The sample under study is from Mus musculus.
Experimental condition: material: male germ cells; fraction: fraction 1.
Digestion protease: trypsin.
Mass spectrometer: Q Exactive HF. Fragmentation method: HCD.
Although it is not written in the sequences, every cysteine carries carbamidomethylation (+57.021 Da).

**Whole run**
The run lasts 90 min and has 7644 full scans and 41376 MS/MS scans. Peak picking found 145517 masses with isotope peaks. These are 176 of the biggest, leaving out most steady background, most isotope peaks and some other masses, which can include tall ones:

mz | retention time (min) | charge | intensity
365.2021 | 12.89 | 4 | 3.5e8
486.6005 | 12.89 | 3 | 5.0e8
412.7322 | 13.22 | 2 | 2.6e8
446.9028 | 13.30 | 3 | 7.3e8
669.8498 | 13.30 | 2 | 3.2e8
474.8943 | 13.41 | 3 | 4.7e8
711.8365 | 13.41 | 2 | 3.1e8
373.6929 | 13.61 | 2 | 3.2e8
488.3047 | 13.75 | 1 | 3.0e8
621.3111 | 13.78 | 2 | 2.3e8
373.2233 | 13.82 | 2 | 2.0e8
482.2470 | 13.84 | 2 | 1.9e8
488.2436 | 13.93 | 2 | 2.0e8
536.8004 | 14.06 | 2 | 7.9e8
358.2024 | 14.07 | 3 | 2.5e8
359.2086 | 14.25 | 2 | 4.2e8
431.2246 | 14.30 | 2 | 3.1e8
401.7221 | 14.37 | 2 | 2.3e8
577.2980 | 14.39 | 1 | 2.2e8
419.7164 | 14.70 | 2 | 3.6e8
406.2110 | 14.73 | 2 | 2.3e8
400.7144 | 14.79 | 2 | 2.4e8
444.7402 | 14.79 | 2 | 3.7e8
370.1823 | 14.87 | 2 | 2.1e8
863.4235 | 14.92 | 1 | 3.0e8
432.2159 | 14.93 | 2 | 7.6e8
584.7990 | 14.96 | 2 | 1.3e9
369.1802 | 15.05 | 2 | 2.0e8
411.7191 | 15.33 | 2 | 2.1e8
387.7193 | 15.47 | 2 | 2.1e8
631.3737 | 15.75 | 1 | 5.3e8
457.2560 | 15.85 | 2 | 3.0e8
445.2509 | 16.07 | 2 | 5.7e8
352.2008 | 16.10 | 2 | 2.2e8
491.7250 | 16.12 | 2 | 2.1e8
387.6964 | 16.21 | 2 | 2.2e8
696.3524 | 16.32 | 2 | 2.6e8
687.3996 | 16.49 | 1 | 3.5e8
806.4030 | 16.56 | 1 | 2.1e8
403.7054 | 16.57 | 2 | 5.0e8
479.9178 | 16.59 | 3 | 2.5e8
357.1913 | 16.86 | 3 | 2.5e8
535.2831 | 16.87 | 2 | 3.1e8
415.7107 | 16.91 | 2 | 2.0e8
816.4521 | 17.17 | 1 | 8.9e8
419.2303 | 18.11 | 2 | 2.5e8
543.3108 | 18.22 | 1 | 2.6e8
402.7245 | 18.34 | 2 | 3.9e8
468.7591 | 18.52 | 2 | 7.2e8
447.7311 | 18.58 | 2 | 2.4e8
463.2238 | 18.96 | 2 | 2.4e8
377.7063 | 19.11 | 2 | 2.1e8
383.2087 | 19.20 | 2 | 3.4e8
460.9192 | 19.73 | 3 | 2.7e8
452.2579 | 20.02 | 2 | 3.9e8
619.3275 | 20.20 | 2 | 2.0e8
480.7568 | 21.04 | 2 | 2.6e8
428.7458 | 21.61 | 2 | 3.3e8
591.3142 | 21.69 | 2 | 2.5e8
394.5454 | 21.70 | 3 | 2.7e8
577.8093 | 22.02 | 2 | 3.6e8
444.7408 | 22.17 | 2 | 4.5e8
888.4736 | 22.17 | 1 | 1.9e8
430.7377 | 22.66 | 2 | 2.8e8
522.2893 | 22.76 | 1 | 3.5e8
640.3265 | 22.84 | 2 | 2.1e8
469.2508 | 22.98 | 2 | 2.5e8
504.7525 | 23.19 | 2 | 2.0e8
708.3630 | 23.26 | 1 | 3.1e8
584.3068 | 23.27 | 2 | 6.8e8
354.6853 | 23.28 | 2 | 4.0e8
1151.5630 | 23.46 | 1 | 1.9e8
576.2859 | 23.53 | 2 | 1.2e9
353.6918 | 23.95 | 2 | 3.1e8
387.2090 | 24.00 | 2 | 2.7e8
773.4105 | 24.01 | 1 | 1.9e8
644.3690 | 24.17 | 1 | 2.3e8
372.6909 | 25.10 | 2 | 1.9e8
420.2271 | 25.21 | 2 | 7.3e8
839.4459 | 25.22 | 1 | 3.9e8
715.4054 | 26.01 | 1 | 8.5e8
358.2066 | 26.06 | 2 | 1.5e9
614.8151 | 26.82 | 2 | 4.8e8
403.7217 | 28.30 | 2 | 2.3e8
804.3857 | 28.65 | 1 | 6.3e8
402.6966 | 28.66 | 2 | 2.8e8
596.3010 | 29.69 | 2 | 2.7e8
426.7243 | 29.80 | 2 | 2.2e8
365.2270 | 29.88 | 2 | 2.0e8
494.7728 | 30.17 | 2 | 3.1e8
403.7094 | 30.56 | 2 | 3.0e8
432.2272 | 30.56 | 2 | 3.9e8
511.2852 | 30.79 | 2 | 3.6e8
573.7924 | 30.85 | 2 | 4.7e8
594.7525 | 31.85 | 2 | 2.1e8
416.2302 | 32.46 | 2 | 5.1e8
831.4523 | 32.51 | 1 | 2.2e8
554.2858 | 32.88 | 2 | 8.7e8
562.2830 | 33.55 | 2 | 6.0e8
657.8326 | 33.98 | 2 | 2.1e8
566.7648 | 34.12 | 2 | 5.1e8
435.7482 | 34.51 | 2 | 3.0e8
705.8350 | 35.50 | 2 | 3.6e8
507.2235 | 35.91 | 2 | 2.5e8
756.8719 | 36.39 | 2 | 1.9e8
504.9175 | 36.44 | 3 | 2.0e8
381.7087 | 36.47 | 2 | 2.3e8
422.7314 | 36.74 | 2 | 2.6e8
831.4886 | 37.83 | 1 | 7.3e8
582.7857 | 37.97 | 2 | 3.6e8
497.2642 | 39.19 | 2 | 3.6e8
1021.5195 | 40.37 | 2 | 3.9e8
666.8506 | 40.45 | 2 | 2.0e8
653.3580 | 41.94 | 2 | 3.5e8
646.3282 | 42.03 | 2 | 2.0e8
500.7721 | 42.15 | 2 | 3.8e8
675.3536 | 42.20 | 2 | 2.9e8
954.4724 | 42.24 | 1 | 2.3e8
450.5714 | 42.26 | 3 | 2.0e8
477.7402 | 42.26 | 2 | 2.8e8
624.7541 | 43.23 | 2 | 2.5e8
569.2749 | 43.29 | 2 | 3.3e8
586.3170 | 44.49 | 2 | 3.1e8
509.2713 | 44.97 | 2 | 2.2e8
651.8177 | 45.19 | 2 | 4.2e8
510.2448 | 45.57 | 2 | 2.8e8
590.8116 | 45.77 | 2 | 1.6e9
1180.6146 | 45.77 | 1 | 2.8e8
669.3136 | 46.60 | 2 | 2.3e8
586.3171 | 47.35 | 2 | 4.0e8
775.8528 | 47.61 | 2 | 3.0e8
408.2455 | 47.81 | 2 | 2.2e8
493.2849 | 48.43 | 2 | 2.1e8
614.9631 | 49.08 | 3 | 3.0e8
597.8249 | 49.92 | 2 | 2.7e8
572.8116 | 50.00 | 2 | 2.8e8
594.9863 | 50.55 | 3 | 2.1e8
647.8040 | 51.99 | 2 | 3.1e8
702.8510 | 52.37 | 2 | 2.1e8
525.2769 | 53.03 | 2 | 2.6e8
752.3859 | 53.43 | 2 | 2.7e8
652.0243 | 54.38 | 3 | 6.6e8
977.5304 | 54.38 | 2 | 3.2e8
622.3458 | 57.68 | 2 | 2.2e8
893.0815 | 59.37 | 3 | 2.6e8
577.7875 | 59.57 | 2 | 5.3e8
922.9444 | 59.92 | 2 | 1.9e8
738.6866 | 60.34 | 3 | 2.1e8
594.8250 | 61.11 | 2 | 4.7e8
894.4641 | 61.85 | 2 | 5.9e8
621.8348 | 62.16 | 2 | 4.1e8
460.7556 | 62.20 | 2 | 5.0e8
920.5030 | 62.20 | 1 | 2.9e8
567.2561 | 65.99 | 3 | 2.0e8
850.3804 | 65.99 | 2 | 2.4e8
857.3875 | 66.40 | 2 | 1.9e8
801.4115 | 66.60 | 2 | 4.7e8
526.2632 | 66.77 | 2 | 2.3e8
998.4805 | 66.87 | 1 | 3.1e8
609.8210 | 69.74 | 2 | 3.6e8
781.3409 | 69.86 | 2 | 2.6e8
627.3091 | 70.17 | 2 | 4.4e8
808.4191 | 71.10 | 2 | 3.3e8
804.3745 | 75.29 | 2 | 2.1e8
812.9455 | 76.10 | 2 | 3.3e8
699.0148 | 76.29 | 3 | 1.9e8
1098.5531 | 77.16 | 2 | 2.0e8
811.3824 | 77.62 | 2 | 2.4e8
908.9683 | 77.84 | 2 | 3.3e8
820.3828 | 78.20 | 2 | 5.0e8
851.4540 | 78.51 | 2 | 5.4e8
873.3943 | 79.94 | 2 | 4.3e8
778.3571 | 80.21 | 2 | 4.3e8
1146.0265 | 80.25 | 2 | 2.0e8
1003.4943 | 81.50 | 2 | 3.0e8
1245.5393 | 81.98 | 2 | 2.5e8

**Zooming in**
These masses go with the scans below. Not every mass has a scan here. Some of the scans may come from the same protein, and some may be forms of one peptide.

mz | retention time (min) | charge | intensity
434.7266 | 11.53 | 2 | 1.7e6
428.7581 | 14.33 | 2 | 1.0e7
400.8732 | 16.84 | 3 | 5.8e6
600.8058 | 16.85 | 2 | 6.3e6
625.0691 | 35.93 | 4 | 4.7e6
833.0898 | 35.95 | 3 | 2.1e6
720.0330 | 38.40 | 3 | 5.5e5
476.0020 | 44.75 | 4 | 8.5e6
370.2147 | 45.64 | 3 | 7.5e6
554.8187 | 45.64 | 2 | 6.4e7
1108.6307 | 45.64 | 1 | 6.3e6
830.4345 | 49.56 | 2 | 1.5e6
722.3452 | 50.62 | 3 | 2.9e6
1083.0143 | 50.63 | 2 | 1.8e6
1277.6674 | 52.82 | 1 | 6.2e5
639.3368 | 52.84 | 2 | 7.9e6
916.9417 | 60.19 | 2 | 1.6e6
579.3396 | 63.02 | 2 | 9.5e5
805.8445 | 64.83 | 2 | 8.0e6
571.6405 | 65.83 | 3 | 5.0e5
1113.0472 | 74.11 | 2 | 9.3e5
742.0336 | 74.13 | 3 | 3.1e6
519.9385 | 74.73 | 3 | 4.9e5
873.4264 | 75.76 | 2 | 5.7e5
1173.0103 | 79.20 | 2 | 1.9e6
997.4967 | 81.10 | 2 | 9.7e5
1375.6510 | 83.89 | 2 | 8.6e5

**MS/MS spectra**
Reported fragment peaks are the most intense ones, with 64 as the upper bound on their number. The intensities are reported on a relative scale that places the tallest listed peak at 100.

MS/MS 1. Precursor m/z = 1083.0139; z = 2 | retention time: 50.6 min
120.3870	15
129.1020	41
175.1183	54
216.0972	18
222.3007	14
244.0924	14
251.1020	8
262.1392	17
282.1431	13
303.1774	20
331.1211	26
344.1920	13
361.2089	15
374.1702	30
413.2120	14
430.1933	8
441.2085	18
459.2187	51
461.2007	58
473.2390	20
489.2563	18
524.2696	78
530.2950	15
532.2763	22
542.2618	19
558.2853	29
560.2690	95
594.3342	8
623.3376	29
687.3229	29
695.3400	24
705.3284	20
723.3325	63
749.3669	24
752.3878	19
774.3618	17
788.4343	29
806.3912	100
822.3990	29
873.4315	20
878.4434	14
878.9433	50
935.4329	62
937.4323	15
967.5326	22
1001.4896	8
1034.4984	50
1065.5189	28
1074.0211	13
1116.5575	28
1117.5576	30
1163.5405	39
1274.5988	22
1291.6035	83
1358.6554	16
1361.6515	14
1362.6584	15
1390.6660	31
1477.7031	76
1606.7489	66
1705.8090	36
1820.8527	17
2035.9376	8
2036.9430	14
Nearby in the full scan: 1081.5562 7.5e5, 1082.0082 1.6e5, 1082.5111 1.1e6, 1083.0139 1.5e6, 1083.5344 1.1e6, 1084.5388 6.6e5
Labelled peaks: 175.1183 [y(1)]; 216.0972 [internal-SQ]; 244.0924 [internal-QD]; 303.1774 [y(2)]; 331.1211 [internal-SQD]; 344.1920 [b(3)]; 430.1933 [internal-SQDV]; 441.2085 [b(4)-H2O]; 459.2187 [b(4)]; 489.2563 [y(3)]; 530.2950 [a(5)]; 558.2853 [b(5)]; 687.3229 [b(6)]; 749.3669 [y(5)]; 774.3618 [b(7)]; 806.3912 [y(6)]; 873.4315 [b(8)]; 935.4329 [y(7)]; 1001.4896 [b(9)]; 1034.4984 [y(8)]; 1163.5405 [y(9)]; 1291.6035 [y(10)]; 1358.6554 [b(12)]; 1390.6660 [y(11)]; 1477.7031 [y(12)]; 1606.7489 [y(13)]; 1705.8090 [y(14)]; 1820.8527 [y(15)]; 2035.9376 [y(17)]; 2036.9430 [y(17) iso1]
Hits:
1) KSQDVESVQEVEGPYWQR selected as M+1: secure, 99%

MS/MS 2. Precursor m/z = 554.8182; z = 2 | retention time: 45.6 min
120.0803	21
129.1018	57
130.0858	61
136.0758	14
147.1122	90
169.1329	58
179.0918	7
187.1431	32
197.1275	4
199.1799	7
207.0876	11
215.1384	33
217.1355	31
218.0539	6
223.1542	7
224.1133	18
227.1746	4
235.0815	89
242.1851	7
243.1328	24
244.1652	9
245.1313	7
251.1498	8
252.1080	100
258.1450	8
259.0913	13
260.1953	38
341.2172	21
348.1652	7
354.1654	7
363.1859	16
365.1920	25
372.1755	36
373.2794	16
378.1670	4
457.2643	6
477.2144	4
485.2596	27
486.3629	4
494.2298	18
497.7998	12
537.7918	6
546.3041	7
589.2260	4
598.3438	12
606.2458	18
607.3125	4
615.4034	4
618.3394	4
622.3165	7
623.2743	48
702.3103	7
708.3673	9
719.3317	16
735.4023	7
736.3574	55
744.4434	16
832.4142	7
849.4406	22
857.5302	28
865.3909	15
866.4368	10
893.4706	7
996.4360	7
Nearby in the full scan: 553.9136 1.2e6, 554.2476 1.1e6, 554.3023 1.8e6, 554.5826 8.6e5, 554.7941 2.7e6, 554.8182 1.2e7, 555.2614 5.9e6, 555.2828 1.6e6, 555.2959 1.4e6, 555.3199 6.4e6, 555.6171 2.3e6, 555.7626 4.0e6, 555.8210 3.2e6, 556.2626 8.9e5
Labelled peaks: 129.1018 [y(1)-H2O]; 130.0858 [y(1)-NH3]; 147.1122 [y(1)]; 199.1799 [internal-IL-CO]; 215.1384 [internal-LE-CO]; 223.1542 [internal-HL-CO]; 224.1133 [a(2)]; 227.1746 [internal-IL]; 235.0815 [b(2)-NH3]; 242.1851 [y(2)-H2O]; 243.1328 [internal-LE]; 251.1498 [internal-HL]; 252.1080 [b(2)]; 259.0913 [internal-EE]; 260.1953 [y(2)]; 348.1652 [b(3)-NH3]; 354.1654 [internal-LEE-H2O]; 365.1920 [b(3)]; 372.1755 [internal-LEE]; 373.2794 [y(3)]; 485.2596 [internal-LEEI]; 486.3629 [y(4)]; 494.2298 [b(4)]; 497.7998 [y(8) 2+]; 546.3041 [parent-NH3 2+]; 606.2458 [b(5)-NH3]; 615.4034 [y(5)]; 623.2743 [b(5)]; 708.3673 [a(6)]; 719.3317 [b(6)-NH3]; 736.3574 [b(6)]; 744.4434 [y(6)]; 832.4142 [b(7)-NH3]; 849.4406 [b(7)]; 857.5302 [y(7)]
Hits:
1) NHLEEILIK: secure, 99%
Further peaks fit a co-eluting peptide: LMEEIMSEK, 2+, precursor 555.26. Ions: 245.1313 [b(2)]; 363.1859 [y(3)]; 607.3125 [y(5)]; 865.3909 [y(7)]; 996.4360 [y(8)]

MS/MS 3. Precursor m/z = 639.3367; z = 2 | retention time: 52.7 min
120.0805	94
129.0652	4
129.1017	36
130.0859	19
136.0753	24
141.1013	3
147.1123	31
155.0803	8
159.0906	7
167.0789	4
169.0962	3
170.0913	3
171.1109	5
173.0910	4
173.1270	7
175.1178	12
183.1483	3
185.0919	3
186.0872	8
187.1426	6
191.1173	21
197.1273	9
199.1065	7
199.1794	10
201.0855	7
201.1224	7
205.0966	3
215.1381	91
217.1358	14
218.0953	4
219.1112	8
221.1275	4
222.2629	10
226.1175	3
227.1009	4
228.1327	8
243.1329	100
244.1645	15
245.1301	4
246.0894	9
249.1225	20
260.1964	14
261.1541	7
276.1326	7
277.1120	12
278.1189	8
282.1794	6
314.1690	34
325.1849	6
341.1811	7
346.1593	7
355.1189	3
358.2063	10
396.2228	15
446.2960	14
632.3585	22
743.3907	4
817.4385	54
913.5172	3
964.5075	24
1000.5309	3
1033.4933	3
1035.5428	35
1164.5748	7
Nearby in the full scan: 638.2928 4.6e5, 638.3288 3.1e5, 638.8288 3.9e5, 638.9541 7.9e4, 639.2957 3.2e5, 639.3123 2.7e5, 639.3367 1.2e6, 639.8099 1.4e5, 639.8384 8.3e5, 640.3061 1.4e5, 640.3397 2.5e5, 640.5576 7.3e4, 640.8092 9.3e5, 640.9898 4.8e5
Labelled peaks: 120.0805 [imm F]; 129.1017 [y(1)-H2O]; 130.0859 [y(1)-NH3]; 147.1123 [y(1)]; 173.0910 [internal-EA-CO]; 186.0872 [internal-GQ]; 191.1173 [internal-AF-CO]; 201.0855 [internal-EA]; 205.0966 [internal-FG]; 215.1381 [a(2)]; 219.1112 [internal-AF]; 243.1329 [b(2)]; 260.1964 [y(2)]; 276.1326 [internal-AFG]; 314.1690 [b(3)]; 446.2960 [y(4)]; 632.3585 [y(6)]; 743.3907 [y(7)-NH3]; 817.4385 [y(8)]; 964.5075 [y(9)]; 1035.5428 [y(10)]; 1164.5748 [y(11)]
Hits:
1) LEAFGQGESVLK: secure, 99%

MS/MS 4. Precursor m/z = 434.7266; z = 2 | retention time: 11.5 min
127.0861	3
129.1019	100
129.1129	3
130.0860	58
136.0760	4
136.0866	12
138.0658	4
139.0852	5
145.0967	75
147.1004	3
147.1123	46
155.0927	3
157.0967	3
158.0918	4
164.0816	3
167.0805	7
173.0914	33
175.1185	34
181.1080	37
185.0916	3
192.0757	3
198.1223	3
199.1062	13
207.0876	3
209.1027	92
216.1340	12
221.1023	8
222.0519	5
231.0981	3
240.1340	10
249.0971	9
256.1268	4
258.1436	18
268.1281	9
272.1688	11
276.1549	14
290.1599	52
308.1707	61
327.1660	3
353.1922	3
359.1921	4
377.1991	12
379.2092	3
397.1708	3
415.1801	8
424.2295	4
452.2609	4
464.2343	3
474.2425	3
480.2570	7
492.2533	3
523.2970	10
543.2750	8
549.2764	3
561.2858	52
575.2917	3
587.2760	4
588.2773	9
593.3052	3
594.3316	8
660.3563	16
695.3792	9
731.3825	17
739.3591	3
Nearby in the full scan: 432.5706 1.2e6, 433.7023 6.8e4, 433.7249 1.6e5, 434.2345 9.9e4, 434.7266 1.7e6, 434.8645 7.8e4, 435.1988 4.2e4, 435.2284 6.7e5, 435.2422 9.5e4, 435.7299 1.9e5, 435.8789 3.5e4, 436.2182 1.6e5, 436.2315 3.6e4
Labelled peaks: 129.1019 [y(1)-H2O]; 130.0860 [y(1)-NH3]; 147.1123 [y(1)]; 157.0967 [internal-PS-CO]; 167.0805 [internal-PS-H2O]; 181.1080 [a(2)]; 185.0916 [internal-PS]; 209.1027 [b(2)]; 231.0981 [internal-TE]; 258.1436 [y(2)-H2O]; 276.1549 [y(2)]; 290.1599 [b(3)-H2O]; 308.1707 [b(3)]; 359.1921 [y(3)-H2O]; 377.1991 [y(3)]; 415.1801 [internal-PSTE]; 464.2343 [y(4)]; 474.2425 [b(5)-H2O]; 492.2533 [b(5)]; 543.2750 [y(5)-H2O]; 561.2858 [y(5)]; 575.2917 [b(6)-H2O]; 593.3052 [b(6)]; 660.3563 [y(6)]; 731.3825 [y(7)]
Hits:
1) HAVPSTEK: secure, 99%

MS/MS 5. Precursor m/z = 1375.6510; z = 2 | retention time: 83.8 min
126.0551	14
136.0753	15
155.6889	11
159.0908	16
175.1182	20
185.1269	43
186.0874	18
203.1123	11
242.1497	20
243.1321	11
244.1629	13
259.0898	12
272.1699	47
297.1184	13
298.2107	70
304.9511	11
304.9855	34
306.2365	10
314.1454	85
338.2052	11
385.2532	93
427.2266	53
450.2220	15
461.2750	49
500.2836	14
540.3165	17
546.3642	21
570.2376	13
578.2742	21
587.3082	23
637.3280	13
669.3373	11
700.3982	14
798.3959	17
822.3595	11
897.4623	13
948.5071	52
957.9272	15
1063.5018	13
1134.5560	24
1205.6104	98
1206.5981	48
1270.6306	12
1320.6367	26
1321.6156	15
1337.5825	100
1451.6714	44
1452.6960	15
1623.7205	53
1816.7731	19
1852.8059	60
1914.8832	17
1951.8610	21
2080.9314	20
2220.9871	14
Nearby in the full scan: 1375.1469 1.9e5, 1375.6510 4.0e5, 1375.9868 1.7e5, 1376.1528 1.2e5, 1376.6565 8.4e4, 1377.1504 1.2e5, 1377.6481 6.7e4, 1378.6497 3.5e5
Labelled peaks: 175.1182 [y(1)]; 186.0874 [b(2)]; 242.1497 [internal-QL]; 243.1321 [internal-LE]; 259.0898 [internal-EE]; 272.1699 [y(2)]; 297.1184 [b(3)-NH3]; 314.1454 [b(3)]; 385.2532 [y(3)]; 427.2266 [b(4)]; 500.2836 [y(4)]; 540.3165 [b(5)]; 587.3082 [y(5)]; 700.3982 [y(6)]; 798.3959 [b(7)]; 897.4623 [b(8)]; 948.5071 [y(8)]; 1134.5560 [y(10)]; 1205.6104 [y(11)]; 1320.6367 [y(12)]; 1451.6714 [y(13)]; 1623.7205 [y(15)]; 1852.8059 [y(17)]; 2080.9314 [y(19)]
Hits:
1) GQQLLEEVTQGDMN[Deamidated]AADTFLSDLPR selected as M+1: probable, 90%

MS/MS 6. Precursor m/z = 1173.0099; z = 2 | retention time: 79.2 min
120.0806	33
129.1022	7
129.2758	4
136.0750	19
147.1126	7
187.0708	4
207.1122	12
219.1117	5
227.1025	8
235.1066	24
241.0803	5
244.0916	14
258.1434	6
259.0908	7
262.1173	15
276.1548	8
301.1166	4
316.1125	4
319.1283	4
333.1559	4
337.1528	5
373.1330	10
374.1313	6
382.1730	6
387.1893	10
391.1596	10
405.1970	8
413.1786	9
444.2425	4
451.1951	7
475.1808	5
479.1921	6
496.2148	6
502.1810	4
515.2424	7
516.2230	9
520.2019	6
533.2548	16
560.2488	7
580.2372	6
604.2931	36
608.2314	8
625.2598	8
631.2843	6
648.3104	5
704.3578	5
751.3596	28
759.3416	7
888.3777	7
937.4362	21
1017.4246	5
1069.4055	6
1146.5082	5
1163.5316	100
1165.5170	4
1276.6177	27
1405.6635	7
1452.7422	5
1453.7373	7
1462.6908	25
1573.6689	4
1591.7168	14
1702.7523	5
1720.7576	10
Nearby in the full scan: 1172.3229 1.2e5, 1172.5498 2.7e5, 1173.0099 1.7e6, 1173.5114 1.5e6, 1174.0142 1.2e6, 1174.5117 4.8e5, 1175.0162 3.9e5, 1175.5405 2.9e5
Labelled peaks: 120.0806 [imm F]; 129.1022 [y(1)-H2O]; 136.0750 [imm Y]; 147.1126 [y(1)]; 187.0708 [internal-EG]; 207.1122 [a(2)]; 219.1117 [internal-AF]; 227.1025 [internal-PE]; 235.1066 [b(2)]; 241.0803 [internal-EE-H2O]; 244.0916 [internal-NE]; 258.1434 [y(2)-H2O]; 259.0908 [internal-EE]; 262.1173 [internal-FN]; 276.1548 [y(2)]; 316.1125 [internal-EEG]; 333.1559 [internal-AFN]; 373.1330 [internal-NEE]; 382.1730 [b(3)]; 387.1893 [y(3)-H2O]; 391.1596 [internal-FNE]; 405.1970 [y(3)]; 413.1786 [internal-PEW]; 479.1921 [b(4)-NH3]; 496.2148 [b(4)]; 515.2424 [y(4)-H2O]; 516.2230 [y(4)-NH3]; 520.2019 [internal-FNEE]; 533.2548 [y(4)]; 560.2488 [internal-PEWF]; 604.2931 [y(5)]; 608.2314 [b(5)-NH3]; 625.2598 [b(5)]; 631.2843 [internal-PEWFA]; 751.3596 [y(6)]; 759.3416 [internal-PEWFAQ]; 937.4362 [y(7)]; 1069.4055 [b(9)]; 1146.5082 [y(9)-NH3]; 1163.5316 [y(9)]; 1276.6177 [y(10)]; 1405.6635 [y(11)]; 1462.6908 [y(12)]; 1591.7168 [y(13)]; 1702.7523 [y(14)-H2O]; 1720.7576 [y(14)]
Hits:
1) YAFNEEEGELPEWFAQEEK: secure, 99%

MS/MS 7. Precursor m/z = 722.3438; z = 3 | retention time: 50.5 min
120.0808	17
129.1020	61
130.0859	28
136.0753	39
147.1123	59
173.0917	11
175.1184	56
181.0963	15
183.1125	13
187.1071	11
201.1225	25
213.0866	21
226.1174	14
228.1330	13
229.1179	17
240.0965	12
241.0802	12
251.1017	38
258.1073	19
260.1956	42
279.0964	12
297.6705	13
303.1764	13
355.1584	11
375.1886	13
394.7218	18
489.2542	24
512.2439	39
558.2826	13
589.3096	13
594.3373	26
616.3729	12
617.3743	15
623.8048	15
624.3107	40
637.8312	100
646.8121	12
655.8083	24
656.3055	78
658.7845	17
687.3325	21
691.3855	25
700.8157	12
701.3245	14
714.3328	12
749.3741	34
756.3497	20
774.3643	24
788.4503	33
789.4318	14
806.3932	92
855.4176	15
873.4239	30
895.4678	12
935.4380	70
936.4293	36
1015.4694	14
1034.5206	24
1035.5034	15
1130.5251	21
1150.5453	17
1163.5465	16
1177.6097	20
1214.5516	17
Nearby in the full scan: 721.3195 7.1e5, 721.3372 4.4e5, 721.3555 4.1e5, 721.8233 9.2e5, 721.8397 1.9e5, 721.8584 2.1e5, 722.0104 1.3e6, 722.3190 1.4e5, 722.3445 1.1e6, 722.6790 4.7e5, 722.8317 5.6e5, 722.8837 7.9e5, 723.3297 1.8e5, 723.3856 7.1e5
Labelled peaks: 136.0753 [imm Y]; 175.1184 [y(1)]; 303.1764 [y(2)]; 375.1886 [y(5) 2+]; 489.2542 [y(3)]; 558.2826 [b(5)]; 687.3325 [b(6)]; 749.3741 [y(5)]; 756.3497 [b(7)-H2O]; 774.3643 [b(7)]; 806.3932 [y(6)]; 855.4176 [b(8)-H2O]; 873.4239 [b(8)]; 935.4380 [y(7)]; 1034.5206 [y(8)]; 1130.5251 [b(10)]; 1163.5465 [y(9)]
Hits:
1) KSQDVESVQEVEGPYWQR selected as M+1: secure, 99%

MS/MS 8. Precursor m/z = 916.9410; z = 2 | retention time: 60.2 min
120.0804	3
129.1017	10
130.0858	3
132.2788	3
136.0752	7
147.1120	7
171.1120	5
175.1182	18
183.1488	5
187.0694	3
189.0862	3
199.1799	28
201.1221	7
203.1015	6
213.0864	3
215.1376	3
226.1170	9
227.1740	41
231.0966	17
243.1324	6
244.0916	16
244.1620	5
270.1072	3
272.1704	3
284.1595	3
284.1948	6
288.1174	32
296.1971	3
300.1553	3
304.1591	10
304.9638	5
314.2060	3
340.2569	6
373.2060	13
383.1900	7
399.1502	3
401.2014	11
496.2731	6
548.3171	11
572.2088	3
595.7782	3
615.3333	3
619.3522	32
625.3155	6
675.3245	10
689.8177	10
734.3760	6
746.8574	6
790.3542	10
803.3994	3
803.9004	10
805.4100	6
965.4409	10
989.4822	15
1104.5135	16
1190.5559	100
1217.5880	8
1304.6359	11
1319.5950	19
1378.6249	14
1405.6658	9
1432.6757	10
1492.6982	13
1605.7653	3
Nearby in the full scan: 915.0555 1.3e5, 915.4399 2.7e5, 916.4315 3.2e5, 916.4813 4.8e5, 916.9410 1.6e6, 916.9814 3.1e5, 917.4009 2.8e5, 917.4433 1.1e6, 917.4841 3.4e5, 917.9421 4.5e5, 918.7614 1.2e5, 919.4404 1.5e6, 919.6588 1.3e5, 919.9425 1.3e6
Labelled peaks: 136.0752 [imm Y]; 171.1120 [internal-GL]; 175.1182 [y(1)]; 187.0694 [internal-EG]; 199.1799 [internal-LL-CO]; 203.1015 [a(2)]; 213.0864 [b(2)-H2O]; 215.1376 [internal-LE-CO]; 226.1170 [internal-PQ]; 227.1740 [internal-LL]; 231.0966 [b(2)]; 243.1324 [internal-LE]; 270.1072 [b(3)-H2O]; 284.1948 [internal-GLL]; 288.1174 [b(3)]; 300.1553 [internal-EGL]; 373.2060 [a(4)]; 383.1900 [b(4)-H2O]; 401.2014 [b(4)]; 496.2731 [b(5)-H2O]; 548.3171 [y(4)]; 572.2088 [internal-PQCAD]; 595.7782 [y(10) 2+]; 619.3522 [y(5)]; 625.3155 [b(6)-H2O]; 734.3760 [y(6)]; 805.4100 [y(7)]; 965.4409 [y(8)]; 1190.5559 [y(10)]; 1319.5950 [y(11)]; 1432.6757 [y(12)]
Hits:
1) TEGLLEPQCADAPLYR: secure, 99%

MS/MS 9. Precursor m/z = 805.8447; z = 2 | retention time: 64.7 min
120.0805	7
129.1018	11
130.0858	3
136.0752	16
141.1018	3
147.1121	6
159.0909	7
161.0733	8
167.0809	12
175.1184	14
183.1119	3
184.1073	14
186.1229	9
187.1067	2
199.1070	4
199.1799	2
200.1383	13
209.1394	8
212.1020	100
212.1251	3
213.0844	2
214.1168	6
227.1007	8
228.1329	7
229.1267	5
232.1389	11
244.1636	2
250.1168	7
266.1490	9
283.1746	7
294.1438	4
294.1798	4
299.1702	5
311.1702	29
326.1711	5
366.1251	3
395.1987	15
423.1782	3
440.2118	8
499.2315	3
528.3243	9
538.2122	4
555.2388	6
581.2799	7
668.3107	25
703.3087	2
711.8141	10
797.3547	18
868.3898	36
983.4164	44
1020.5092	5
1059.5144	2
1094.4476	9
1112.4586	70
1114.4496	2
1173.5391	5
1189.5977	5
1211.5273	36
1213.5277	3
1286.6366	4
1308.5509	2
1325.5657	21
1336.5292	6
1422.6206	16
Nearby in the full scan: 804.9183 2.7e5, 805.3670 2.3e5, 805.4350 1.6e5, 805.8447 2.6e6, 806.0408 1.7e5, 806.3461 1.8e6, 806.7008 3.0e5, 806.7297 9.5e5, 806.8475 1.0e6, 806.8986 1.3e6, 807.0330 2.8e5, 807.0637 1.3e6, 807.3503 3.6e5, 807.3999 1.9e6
Labelled peaks: 136.0752 [imm Y]; 159.0909 [imm W]; 161.0733 [a(2)]; 175.1184 [y(1)]; 184.1073 [internal-PN-CO]; 186.1229 [internal-NV-CO]; 212.1020 [internal-PN]; 214.1168 [internal-NV]; 232.1389 [y(2)]; 311.1702 [internal-PNV]; 395.1987 [y(3)]; 440.2118 [internal-PNVE]; 499.2315 [b(5)]; 555.2388 [internal-PNVED]; 581.2799 [y(4)]; 668.3107 [y(5)]; 711.8141 [y(12) 2+]; 797.3547 [y(6)]; 868.3898 [y(7)]; 983.4164 [y(8)]; 1094.4476 [y(9)-H2O]; 1112.4586 [y(9)]; 1211.5273 [y(10)]; 1308.5509 [y(11)-NH3]; 1325.5657 [y(11)]; 1422.6206 [y(12)]
Hits:
1) GMPNVEDAESWYGR: secure, 99%

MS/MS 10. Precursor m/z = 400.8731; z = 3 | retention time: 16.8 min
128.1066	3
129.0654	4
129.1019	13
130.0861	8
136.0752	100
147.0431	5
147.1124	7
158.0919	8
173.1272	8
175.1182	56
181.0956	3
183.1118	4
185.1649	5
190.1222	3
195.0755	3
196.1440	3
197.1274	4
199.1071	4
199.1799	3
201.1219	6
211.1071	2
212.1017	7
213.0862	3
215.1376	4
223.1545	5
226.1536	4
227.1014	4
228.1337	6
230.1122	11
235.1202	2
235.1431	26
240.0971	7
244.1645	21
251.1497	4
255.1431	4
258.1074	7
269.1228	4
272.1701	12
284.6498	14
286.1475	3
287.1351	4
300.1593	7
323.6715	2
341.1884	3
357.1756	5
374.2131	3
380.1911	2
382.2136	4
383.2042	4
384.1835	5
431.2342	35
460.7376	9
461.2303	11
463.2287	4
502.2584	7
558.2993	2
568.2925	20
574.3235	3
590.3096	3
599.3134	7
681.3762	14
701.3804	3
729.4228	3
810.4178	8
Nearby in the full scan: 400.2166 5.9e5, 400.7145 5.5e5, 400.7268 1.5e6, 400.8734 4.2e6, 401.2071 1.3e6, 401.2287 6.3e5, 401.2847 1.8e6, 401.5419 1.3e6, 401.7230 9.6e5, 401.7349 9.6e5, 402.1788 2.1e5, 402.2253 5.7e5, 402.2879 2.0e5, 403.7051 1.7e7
Labelled peaks: 129.0654 [internal-GA]; 136.0752 [imm Y]; 158.0919 [y(1)-NH3]; 175.1182 [y(1)]; 223.1545 [internal-LH-CO]; 228.1337 [internal-VQ]; 230.1122 [internal-QE-CO]; 235.1431 [a(2)]; 240.0971 [internal-QE-H2O]; 251.1497 [internal-LH]; 258.1074 [internal-QE]; 284.6498 [y(5) 2+]; 286.1475 [y(2)-NH3]; 341.1884 [y(6) 2+]; 357.1756 [internal-VQE]; 374.2131 [y(3)]; 380.1911 [internal-ELH]; 431.2342 [y(4)]; 460.7376 [y(8)-H2O 2+]; 461.2303 [y(8)-NH3 2+]; 568.2925 [y(5)]; 681.3762 [y(6)]; 810.4178 [y(7)]
Hits:
1) YVQELHGAQR: secure, 99%

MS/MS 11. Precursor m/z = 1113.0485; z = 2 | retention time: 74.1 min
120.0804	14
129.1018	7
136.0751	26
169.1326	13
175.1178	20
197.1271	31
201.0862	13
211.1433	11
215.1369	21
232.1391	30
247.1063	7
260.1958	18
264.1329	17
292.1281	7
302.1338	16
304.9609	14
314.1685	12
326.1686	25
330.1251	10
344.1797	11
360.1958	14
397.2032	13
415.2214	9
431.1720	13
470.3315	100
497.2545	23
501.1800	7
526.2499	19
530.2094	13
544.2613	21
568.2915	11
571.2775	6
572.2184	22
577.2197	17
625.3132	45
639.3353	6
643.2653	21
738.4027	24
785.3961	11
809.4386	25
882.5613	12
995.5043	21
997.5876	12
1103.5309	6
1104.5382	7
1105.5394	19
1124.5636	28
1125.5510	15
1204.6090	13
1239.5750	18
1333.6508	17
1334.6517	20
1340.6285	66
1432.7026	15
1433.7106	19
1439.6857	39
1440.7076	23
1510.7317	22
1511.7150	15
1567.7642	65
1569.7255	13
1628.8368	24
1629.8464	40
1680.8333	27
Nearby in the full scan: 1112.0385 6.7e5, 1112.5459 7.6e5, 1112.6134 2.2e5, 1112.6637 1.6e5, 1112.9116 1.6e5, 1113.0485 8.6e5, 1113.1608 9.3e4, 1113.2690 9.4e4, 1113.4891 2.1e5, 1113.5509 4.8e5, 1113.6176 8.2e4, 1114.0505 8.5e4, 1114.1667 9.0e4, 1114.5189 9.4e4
Labelled peaks: 175.1178 [y(1)]; 197.1271 [b(2)-H2O]; 201.0862 [internal-EA]; 215.1369 [b(2)]; 232.1391 [y(2)]; 302.1338 [internal-TEA]; 314.1685 [internal-AEL]; 326.1686 [b(3)-H2O]; 330.1251 [internal-EAE]; 344.1797 [b(3)]; 360.1958 [y(3)]; 397.2032 [b(4)-H2O]; 415.2214 [b(4)]; 431.1720 [internal-TEAE]; 497.2545 [y(4)]; 526.2499 [b(5)-H2O]; 544.2613 [b(5)]; 568.2915 [y(5)]; 625.3132 [y(6)]; 639.3353 [b(6)-H2O]; 738.4027 [y(7)]; 785.3961 [b(8)]; 809.4386 [y(8)]; 995.5043 [y(9)]; 1103.5309 [parent-H2O 2+]; 1124.5636 [y(10)]; 1239.5750 [y(11)]; 1340.6285 [y(12)]; 1439.6857 [y(13)]; 1510.7317 [y(14)]; 1567.7642 [y(15)]; 1680.8333 [y(16)]
Hits:
1) LTEAELGAVTDEWALGAHQGR selected as M+1: secure, 99%

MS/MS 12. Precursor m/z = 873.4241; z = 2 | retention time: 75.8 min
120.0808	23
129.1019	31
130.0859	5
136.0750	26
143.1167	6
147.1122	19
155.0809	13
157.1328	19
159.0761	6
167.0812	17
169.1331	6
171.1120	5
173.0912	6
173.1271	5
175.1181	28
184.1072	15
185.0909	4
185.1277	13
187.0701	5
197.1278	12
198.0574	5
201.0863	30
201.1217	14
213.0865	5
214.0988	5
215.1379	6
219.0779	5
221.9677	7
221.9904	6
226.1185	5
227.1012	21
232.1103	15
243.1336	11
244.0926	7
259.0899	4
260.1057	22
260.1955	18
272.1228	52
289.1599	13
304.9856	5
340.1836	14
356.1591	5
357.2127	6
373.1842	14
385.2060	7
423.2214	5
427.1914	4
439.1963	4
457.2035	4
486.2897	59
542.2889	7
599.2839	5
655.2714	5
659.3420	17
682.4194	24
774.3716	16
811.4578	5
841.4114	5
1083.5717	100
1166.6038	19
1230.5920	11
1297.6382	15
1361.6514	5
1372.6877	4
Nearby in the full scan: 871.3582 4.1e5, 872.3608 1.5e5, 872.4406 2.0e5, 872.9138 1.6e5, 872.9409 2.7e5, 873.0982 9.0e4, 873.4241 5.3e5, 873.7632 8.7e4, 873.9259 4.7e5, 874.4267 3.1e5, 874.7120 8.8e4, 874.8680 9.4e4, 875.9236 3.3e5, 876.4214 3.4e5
Labelled peaks: 173.0912 [a(2)]; 175.1181 [y(1)]; 201.0863 [b(2)]; 272.1228 [b(3)]; 289.1599 [y(2)]; 357.2127 [a(4)]; 385.2060 [b(4)]; 542.2889 [y(9) 2+]; 599.2839 [b(6)-CH4SO]; 659.3420 [y(5)]; 774.3716 [y(6)]; 1083.5717 [y(9)]; 1166.6038 [y(10)-CH4SO]; 1230.5920 [y(10)]; 1361.6514 [y(11)]
Hits:
1) AEALMM[Oxidation]PLVDQLENR: probable, 95%

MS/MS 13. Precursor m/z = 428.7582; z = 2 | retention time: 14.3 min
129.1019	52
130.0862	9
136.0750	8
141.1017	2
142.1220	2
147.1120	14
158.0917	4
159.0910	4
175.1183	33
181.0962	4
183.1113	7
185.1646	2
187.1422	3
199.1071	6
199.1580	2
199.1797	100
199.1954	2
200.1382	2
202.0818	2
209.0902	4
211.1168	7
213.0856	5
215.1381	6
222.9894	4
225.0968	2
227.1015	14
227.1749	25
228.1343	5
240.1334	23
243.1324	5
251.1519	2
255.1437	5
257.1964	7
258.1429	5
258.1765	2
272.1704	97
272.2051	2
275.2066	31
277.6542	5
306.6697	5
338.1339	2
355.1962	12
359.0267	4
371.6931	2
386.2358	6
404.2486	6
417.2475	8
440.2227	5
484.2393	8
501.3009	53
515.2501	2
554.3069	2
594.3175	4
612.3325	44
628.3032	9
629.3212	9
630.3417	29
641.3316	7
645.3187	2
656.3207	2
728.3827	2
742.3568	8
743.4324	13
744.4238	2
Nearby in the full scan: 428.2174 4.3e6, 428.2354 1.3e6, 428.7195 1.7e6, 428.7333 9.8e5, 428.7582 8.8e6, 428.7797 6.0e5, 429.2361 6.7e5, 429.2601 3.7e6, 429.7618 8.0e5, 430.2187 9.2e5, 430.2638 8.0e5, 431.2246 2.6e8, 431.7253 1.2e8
Labelled peaks: 129.1019 [y(1)-H2O]; 130.0862 [y(1)-NH3]; 147.1120 [y(1)]; 199.1071 [internal-EP-CO]; 199.1797 [a(2)]; 209.0902 [internal-EP-H2O]; 215.1381 [internal-IE-CO]; 227.1015 [internal-EP]; 227.1749 [b(2)]; 240.1334 [internal-EK-H2O]; 243.1324 [internal-IE]; 251.1519 [y(4) 2+]; 257.1964 [y(2)-H2O]; 258.1429 [internal-EK]; 258.1765 [y(2)-NH3]; 275.2066 [y(2)]; 306.6697 [y(5)-H2O 2+]; 355.1962 [internal-PEK]; 386.2358 [y(3)-H2O]; 404.2486 [y(3)]; 484.2393 [internal-EPEK]; 501.3009 [y(4)]; 612.3325 [y(5)-H2O]; 630.3417 [y(5)]; 743.4324 [y(6)]
Hits:
1) LIEPEKK: uncertain, 50%
2) LLEPEKK: uncertain, 50%
The I/L forms fit the peaks equally well.

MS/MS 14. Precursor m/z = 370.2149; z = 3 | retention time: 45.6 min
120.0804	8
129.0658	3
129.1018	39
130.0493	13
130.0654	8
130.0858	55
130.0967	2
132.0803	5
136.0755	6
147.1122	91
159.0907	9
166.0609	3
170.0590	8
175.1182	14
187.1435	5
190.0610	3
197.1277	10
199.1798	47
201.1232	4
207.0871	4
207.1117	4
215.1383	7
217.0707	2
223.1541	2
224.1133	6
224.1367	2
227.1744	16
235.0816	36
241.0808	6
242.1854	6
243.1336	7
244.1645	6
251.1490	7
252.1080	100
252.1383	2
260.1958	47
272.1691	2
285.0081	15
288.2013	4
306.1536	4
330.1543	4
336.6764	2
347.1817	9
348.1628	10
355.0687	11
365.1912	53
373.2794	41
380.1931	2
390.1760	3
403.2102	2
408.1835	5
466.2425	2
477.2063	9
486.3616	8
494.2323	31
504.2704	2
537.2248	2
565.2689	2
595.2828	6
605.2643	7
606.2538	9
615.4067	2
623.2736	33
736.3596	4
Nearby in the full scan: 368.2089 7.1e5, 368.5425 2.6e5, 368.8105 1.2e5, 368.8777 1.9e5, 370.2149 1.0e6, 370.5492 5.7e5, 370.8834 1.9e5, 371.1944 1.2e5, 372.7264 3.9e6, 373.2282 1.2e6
Same neutral mass as scan 2, at another charge and at about the same time. Shared peaks include scan 2's b(4), b(5), b(6), y(1), y(2), y(3), y(4) and y(5).
Labelled peaks: 129.1018 [y(1)-H2O]; 130.0858 [y(1)-NH3]; 147.1122 [y(1)]; 187.1435 [y(3) 2+]; 199.1798 [internal-IL-CO]; 215.1383 [internal-LE-CO]; 223.1541 [internal-HL-CO]; 224.1133 [a(2)]; 227.1744 [internal-IL]; 235.0816 [b(2)-NH3]; 242.1854 [y(2)-H2O]; 243.1336 [internal-LE]; 251.1490 [internal-HL]; 252.1080 [b(2)]; 260.1958 [y(2)]; 347.1817 [b(3)-H2O]; 348.1628 [b(3)-NH3]; 365.1912 [b(3)]; 373.2794 [y(3)]; 380.1931 [internal-HLE]; 466.2425 [a(4)]; 477.2063 [b(4)-NH3]; 486.3616 [y(4)]; 494.2323 [b(4)]; 595.2828 [a(5)]; 605.2643 [b(5)-H2O]; 606.2538 [b(5)-NH3]; 615.4067 [y(5)]; 623.2736 [b(5)]; 736.3596 [b(6)]
Hits:
1) NHLEEILIK: secure, 99%

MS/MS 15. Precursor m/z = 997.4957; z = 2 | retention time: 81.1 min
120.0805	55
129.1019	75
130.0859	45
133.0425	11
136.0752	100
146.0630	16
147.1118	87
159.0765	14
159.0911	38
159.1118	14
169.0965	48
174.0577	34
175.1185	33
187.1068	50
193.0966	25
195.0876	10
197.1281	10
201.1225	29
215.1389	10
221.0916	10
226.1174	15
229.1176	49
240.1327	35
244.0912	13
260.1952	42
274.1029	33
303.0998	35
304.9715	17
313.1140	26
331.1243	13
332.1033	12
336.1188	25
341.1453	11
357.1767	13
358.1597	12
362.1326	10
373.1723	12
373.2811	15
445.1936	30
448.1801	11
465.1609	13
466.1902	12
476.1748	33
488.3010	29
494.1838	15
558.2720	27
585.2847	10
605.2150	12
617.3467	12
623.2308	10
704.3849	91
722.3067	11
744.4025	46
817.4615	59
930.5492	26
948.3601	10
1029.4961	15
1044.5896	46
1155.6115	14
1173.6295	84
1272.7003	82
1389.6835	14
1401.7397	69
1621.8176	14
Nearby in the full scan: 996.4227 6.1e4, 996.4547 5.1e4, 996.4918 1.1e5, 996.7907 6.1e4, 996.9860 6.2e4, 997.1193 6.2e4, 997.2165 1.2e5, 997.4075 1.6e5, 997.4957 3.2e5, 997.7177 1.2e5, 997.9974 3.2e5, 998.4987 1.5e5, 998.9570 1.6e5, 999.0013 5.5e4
Labelled peaks: 129.1019 [y(1)-H2O]; 130.0859 [y(1)-NH3]; 136.0752 [imm Y]; 147.1118 [y(1)]; 159.0765 [internal-SA]; 159.1118 [a(2)]; 169.0965 [b(2)-H2O]; 187.1068 [b(2)]; 193.0966 [internal-GY-CO]; 201.1225 [internal-IS]; 221.0916 [internal-GY]; 229.1176 [internal-EV]; 240.1327 [b(3)-H2O]; 244.0912 [internal-EN]; 260.1952 [y(2)]; 274.1029 [internal-SAD]; 331.1243 [internal-SADG]; 336.1188 [internal-DGY]; 357.1767 [internal-ENL]; 358.1597 [internal-EVE]; 373.1723 [b(4)]; 373.2811 [y(3)]; 445.1936 [internal-ISED]; 465.1609 [internal-DGYE]; 488.3010 [y(4)]; 617.3467 [y(5)]; 704.3849 [y(6)]; 817.4615 [y(7)]; 930.5492 [y(8)]; 1044.5896 [y(9)]; 1155.6115 [y(10)-H2O]; 1173.6295 [y(10)]; 1272.7003 [y(11)]; 1401.7397 [y(12)]; 1621.8176 [y(14)]
Hits:
1) VSADGYEVENLISEDLIK: secure, 99%

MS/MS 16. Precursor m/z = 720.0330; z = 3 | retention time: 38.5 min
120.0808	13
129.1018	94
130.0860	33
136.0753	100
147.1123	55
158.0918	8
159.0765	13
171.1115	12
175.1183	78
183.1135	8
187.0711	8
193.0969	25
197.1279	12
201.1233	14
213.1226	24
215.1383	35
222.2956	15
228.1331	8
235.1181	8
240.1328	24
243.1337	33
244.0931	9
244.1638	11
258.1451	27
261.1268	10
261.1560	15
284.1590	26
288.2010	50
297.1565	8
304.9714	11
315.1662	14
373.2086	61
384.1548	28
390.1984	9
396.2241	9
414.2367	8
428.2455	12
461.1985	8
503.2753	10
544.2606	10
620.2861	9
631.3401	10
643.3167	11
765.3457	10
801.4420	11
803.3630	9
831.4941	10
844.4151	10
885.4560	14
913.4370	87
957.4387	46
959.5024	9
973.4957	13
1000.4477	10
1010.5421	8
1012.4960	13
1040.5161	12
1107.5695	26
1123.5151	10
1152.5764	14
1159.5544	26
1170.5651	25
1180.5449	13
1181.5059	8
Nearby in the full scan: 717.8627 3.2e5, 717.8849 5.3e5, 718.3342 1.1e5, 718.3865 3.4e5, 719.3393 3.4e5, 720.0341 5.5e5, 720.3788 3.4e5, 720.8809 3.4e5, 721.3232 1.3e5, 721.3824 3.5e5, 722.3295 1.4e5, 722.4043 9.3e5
Labelled peaks: 129.1018 [y(1)-H2O]; 130.0860 [y(1)-NH3]; 147.1123 [y(1)]; 215.1383 [a(2)]; 243.1337 [b(2)]; 261.1560 [y(2)]; 390.1984 [y(3)]; 503.2753 [y(4)]; 631.3401 [y(5)]; 801.4420 [y(7)]; 885.4560 [b(8)]; 973.4957 [y(9)]; 1159.5544 [y(11)]
Hits:
1) IEPHHTAVLGEGDAVQLENK selected as M+1: secure, 99%

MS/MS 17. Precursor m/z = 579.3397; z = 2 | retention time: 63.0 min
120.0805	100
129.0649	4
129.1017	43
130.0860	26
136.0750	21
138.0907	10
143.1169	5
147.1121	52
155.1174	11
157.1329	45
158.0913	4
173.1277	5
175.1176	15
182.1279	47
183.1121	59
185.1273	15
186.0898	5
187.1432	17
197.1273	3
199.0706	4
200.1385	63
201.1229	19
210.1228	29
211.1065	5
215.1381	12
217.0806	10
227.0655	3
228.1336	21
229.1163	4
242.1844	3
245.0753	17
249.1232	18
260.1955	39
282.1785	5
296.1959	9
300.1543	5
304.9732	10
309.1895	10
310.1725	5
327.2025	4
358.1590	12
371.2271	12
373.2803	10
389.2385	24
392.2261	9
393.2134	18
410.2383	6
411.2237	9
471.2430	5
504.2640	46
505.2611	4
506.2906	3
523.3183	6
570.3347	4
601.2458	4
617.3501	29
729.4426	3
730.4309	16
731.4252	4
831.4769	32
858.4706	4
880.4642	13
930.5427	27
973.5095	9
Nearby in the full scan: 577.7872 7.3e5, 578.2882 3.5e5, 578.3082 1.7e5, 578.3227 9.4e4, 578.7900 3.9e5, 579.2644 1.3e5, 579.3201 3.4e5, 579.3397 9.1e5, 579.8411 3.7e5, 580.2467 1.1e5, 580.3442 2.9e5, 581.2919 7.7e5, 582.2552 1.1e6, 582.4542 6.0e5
Labelled peaks: 129.1017 [y(1)-H2O]; 130.0860 [y(1)-NH3]; 147.1121 [y(1)]; 173.1277 [internal-VT-CO]; 183.1121 [internal-VT-H2O]; 187.1432 [internal-TL-CO]; 197.1273 [internal-TL-H2O]; 200.1385 [a(2)]; 201.1229 [internal-VT]; 210.1228 [b(2)-H2O]; 211.1065 [b(2)-NH3]; 215.1381 [internal-TL]; 217.0806 [internal-N[Deamidated]E-CO]; 227.0655 [internal-N[Deamidated]E-H2O]; 228.1336 [b(2)]; 229.1163 [internal-LN[Deamidated]]; 242.1844 [y(2)-H2O]; 245.0753 [internal-N[Deamidated]E]; 260.1955 [y(2)]; 309.1895 [b(3)-H2O]; 310.1725 [b(3)-NH3]; 327.2025 [b(3)]; 358.1590 [internal-LN[Deamidated]E]; 371.2271 [y(3)-H2O]; 389.2385 [y(3)]; 410.2383 [b(4)-H2O]; 411.2237 [b(4)-NH3]; 471.2430 [internal-LLN[Deamidated]E]; 504.2640 [y(4)]; 523.3183 [b(5)-H2O]; 570.3347 [parent-H2O 2+]; 617.3501 [y(5)]; 730.4309 [y(6)]; 831.4769 [y(7)]; 880.4642 [b(8)-H2O]; 930.5427 [y(8)]
Hits:
1) QVVTLLN[Deamidated]ELK: secure, 99%

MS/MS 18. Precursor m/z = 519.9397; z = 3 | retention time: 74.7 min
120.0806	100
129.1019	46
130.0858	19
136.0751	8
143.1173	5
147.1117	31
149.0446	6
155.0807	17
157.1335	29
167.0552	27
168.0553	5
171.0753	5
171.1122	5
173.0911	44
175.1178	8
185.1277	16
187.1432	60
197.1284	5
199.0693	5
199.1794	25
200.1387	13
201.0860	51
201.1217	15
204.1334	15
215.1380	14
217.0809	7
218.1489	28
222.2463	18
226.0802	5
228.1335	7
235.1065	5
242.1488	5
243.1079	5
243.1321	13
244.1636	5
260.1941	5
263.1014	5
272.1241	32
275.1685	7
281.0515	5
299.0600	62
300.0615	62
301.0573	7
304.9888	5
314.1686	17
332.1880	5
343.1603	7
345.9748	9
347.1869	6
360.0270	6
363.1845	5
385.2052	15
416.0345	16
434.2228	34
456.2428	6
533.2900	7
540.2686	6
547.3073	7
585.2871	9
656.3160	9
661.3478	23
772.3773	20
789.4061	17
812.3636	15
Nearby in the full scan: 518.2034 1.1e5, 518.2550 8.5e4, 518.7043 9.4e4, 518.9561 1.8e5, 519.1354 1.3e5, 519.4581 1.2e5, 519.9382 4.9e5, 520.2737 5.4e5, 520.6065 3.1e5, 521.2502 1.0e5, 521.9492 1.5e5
Labelled peaks: 129.1019 [y(1)-H2O]; 130.0858 [y(1)-NH3]; 147.1117 [y(1)]; 173.0911 [a(2)]; 200.1387 [y(2)-H2O]; 201.0860 [b(2)]; 201.1217 [y(2)-NH3]; 218.1489 [y(2)]; 272.1241 [b(3)]; 314.1686 [internal-EAL]; 347.1869 [y(3)]; 385.2052 [b(4)]; 434.2228 [y(4)]; 547.3073 [y(5)]; 585.2871 [b(6)]; 656.3160 [b(7)]; 661.3478 [y(6)]; 772.3773 [y(7)-NH3]; 789.4061 [y(7)]
Hits:
1) AEALEAAIQNLSEAK: secure, 99%

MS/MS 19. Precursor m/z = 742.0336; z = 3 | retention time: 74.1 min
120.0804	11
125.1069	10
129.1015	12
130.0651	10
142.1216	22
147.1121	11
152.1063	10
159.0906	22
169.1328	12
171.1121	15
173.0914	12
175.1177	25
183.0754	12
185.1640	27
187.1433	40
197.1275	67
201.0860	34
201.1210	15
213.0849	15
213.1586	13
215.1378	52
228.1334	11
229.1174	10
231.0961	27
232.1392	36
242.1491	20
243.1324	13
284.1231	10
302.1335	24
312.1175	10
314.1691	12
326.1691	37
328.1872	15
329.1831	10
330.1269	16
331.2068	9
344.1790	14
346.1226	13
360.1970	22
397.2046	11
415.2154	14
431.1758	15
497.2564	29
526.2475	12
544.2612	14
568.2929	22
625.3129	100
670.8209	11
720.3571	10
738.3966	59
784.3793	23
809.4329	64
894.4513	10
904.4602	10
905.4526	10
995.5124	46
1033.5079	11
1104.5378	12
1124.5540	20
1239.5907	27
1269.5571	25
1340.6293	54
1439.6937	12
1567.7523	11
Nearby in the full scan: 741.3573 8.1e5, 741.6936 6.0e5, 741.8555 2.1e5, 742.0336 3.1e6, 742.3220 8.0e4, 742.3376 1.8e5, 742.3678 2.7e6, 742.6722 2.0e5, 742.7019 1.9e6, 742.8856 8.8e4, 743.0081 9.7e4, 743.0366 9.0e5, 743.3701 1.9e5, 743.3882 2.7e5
Labelled peaks: 159.0906 [imm W]; 171.1121 [internal-LG]; 173.0914 [internal-EA-CO]; 175.1177 [y(1)]; 183.0754 [internal-EA-H2O]; 187.1433 [a(2)]; 197.1275 [b(2)-H2O]; 201.0860 [internal-EA]; 201.1210 [internal-VT]; 213.0849 [internal-TE-H2O]; 215.1378 [b(2)]; 228.1334 [internal-GAV]; 231.0961 [internal-TE]; 232.1392 [y(2)]; 242.1491 [internal-LGA]; 243.1324 [internal-EL]; 284.1231 [internal-TEA-H2O]; 302.1335 [internal-TEA]; 312.1175 [internal-EAE-H2O]; 314.1691 [internal-AEL]; 326.1691 [b(3)-H2O]; 329.1831 [internal-GAVT]; 330.1269 [internal-EAE]; 344.1790 [b(3)]; 346.1226 [internal-TDE]; 360.1970 [y(3)]; 397.2046 [b(4)-H2O]; 415.2154 [b(4)]; 431.1758 [internal-TEAE]; 497.2564 [y(4)]; 526.2475 [b(5)-H2O]; 544.2612 [b(5)]; 568.2929 [y(5)]; 625.3129 [y(6)]; 670.8209 [y(12) 2+]; 720.3571 [y(13) 2+]; 738.3966 [y(7)]; 784.3793 [y(15) 2+]; 809.4329 [y(8)]; 995.5124 [y(9)]; 1124.5540 [y(10)]; 1239.5907 [y(11)]; 1340.6293 [y(12)]; 1439.6937 [y(13)]; 1567.7523 [y(15)]
Hits:
1) LTEAELGAVTDEWALGAHQGR: secure, 99%

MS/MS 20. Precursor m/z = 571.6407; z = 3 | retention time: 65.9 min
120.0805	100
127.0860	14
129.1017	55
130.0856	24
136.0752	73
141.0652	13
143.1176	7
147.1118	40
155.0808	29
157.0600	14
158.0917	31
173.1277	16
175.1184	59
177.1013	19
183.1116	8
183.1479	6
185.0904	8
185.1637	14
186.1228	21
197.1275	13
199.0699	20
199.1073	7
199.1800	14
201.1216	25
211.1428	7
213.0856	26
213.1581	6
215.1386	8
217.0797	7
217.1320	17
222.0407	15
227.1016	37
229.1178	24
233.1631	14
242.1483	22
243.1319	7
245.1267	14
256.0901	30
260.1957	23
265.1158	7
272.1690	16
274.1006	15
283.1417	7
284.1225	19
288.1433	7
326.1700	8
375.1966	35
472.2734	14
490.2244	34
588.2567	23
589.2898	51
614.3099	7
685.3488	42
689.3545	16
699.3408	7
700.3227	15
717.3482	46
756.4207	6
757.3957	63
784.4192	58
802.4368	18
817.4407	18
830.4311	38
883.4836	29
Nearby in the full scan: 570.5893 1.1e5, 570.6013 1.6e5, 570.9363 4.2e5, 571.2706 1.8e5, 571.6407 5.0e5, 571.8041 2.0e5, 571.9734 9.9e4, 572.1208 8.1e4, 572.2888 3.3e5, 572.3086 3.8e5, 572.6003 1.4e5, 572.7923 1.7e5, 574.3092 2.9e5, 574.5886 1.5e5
Labelled peaks: 129.1017 [y(1)-H2O]; 130.0856 [y(1)-NH3]; 147.1118 [y(1)]; 183.1116 [b(2)-NH3]; 201.1216 [y(2)-NH3]; 756.4207 [a(8)]; 757.3957 [y(14) 2+]; 784.4192 [b(8)]
Hits:
1) KAEALEAAIQNLNEAK: uncertain, 60%

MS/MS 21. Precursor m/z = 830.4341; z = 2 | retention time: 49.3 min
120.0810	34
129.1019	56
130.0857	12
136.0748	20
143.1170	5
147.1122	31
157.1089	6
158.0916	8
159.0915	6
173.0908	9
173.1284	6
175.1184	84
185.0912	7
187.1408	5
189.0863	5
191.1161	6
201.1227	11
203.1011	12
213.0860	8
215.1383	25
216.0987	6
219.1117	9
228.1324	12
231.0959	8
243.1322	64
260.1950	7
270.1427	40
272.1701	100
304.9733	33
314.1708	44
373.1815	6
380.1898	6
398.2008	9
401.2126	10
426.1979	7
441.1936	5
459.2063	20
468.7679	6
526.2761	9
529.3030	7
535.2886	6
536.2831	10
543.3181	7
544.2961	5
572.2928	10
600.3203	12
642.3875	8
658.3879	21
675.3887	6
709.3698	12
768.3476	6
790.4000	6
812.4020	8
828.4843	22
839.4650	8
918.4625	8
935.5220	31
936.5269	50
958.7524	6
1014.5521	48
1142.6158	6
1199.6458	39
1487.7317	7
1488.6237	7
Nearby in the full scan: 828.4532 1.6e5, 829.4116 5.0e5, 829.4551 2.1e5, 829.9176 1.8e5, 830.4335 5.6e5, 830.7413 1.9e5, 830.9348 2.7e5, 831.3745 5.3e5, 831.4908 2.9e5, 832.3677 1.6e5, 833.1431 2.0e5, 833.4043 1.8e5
Against scan 3, this peptide measures about 382.19 Da heavier. Shared peaks include scan 3's b(2) and b(3). Moved by the same mass: that scan's y(1) to 529.3030 (y(4) here), y(2) to 642.3875 (y(5) here), y(4) to 828.4843 (y(7) here), y(6) to 1014.5521 (y(9) here), y(8) to 1199.6458 (y(11) here).
Labelled peaks: 120.0810 [imm F]; 157.1089 [y(1)-H2O]; 158.0916 [y(1)-NH3]; 175.1184 [y(1)]; 191.1161 [internal-AF-CO]; 215.1383 [a(2)]; 219.1117 [internal-AF]; 243.1322 [b(2)]; 272.1701 [y(2)]; 314.1708 [b(3)]; 401.2126 [y(3)]; 529.3030 [y(4)]; 600.3203 [y(11) 2+]; 642.3875 [y(5)]; 709.3698 [y(13) 2+]; 828.4843 [y(7)]; 1014.5521 [y(9)]; 1142.6158 [y(10)]; 1199.6458 [y(11)]
Hits:
1) LEAFGQGESVLKEPR: secure, 99%

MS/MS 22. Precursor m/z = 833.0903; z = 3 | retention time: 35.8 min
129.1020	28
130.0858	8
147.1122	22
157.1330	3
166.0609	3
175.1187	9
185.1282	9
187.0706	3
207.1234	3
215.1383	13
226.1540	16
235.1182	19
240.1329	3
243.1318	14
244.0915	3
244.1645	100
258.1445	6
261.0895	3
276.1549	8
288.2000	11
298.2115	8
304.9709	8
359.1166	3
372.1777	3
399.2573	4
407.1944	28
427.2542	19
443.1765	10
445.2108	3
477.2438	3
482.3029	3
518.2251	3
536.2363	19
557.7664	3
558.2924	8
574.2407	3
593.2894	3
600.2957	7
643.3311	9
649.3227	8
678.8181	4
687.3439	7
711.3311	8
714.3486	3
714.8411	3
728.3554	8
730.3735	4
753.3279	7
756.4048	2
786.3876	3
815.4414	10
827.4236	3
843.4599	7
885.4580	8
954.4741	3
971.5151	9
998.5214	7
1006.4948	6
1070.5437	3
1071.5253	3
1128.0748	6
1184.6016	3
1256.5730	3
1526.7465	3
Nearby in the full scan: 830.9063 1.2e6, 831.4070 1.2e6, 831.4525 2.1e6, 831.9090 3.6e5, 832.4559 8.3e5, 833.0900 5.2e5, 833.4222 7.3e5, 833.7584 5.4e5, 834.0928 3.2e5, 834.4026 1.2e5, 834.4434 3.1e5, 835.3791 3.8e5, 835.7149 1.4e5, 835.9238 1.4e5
Labelled peaks: 129.1020 [y(1)-H2O]; 130.0858 [y(1)-NH3]; 147.1122 [y(1)]; 215.1383 [a(2)]; 226.1540 [y(2)-H2O]; 243.1318 [b(2)]; 244.0915 [internal-GEG]; 244.1645 [y(2)]; 359.1166 [internal-GEGD]; 372.1777 [internal-PHH]; 477.2438 [b(4)]; 643.3311 [internal-PHHTAV]; 678.8181 [b(13) 2+]; 714.3486 [b(14) 2+]; 730.3735 [y(6)]; 786.3876 [b(7)]; 827.4236 [parent-NH3 3+]; 843.4599 [y(7)]; 885.4580 [b(8)]; 954.4741 [y(8)-NH3]; 971.5151 [y(8)]; 1070.5437 [y(20)-H2O 2+]; 1128.0748 [y(21) 2+]; 1184.6016 [b(11)]; 1526.7465 [b(15)]
Hits:
1) IEPHHTAVLGEGDAVQLENKDPK: secure, 99%

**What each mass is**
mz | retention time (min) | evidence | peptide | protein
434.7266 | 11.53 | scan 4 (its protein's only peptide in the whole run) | HAVPSTEK | Arhgap26 (rests on one peptide)
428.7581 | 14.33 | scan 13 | LIEPEKK (I or L uncertain) | Heatr1
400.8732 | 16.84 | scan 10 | YVQELHGAQR | Heatr1
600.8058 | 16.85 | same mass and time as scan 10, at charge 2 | YVQELHGAQR | Heatr1
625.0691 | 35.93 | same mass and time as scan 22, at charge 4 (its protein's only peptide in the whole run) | IEPHHTAVLGEGDAVQLENKDPK | Pir (rests on one peptide)
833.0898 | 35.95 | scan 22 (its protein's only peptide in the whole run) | IEPHHTAVLGEGDAVQLENKDPK | Pir (rests on one peptide)
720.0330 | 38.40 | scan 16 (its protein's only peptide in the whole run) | IEPHHTAVLGEGDAVQLENK selected as M+1 | Pir (rests on one peptide)
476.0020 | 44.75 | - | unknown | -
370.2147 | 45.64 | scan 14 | NHLEEILIK | Heatr1
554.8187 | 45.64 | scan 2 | NHLEEILIK | Heatr1
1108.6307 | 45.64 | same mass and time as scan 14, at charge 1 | NHLEEILIK | Heatr1
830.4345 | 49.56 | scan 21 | LEAFGQGESVLKEPR | Msto1
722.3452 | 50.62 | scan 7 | KSQDVESVQEVEGPYWQR selected as M+1 | Heatr1
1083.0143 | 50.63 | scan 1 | KSQDVESVQEVEGPYWQR selected as M+1 | Heatr1
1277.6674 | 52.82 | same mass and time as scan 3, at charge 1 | LEAFGQGESVLK | Msto1
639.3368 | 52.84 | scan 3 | LEAFGQGESVLK | Msto1
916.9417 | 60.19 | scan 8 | TEGLLEPQCADAPLYR | Ccdc117
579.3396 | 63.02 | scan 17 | QVVTLLN[Deamidated]ELK | Acaa1a (or a close relative)
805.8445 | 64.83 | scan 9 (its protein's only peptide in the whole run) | GMPNVEDAESWYGR | Tktl1 (rests on one peptide)
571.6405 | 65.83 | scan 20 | KAEALEAAIQNLNEAK (uncertain) | a variant or close relative of Anapc5, if the peptide is right
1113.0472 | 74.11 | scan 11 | LTEAELGAVTDEWALGAHQGR selected as M+1 | Ccdc117
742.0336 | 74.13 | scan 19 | LTEAELGAVTDEWALGAHQGR | Ccdc117
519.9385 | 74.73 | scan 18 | AEALEAAIQNLSEAK | Anapc5
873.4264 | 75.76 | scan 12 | AEALMM[Oxidation]PLVDQLENR | Heatr1
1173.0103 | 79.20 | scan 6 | YAFNEEEGELPEWFAQEEK | Ftsj3
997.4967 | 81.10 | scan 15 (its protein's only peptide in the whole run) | VSADGYEVENLISEDLIK | Ubox5 (rests on one peptide)
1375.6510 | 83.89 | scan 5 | GQQLLEEVTQGDMN[Deamidated]AADTFLSDLPR selected as M+1 | Ftsj3

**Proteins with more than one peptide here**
- Scans 1, 2, 7, 10, 12, 13 and 14: 5 peptides of HEAT repeat-containing protein 1 (Heatr1, G3X9B1). These scans cover residues 377-385, 771-780, 1189-1206, 1698-1704 and 2015-2029 of its 2143 residues.
- Scans 3 and 21: 2 peptides of Protein misato homolog 1 (Msto1, Q2YDW2). These scans cover residues 178-192 of its 556 residues.
- Scans 5 and 6: 2 peptides of pre-rRNA 2'-O-ribose RNA methyltransferase FTSJ3 (Ftsj3, Q9DBE9). These scans cover residues 426-450 and 683-701 of its 838 residues.
- Scans 8, 11 and 19: 2 peptides of Coiled-coil domain-containing protein 117 (Ccdc117, Q6PB51). These scans cover residues 86-106 and 248-263 of its 277 residues.
- Scans 16 and 22: 2 peptides of Pirin (Pir, Q9D711). These scans cover residues 212-234 of its 290 residues.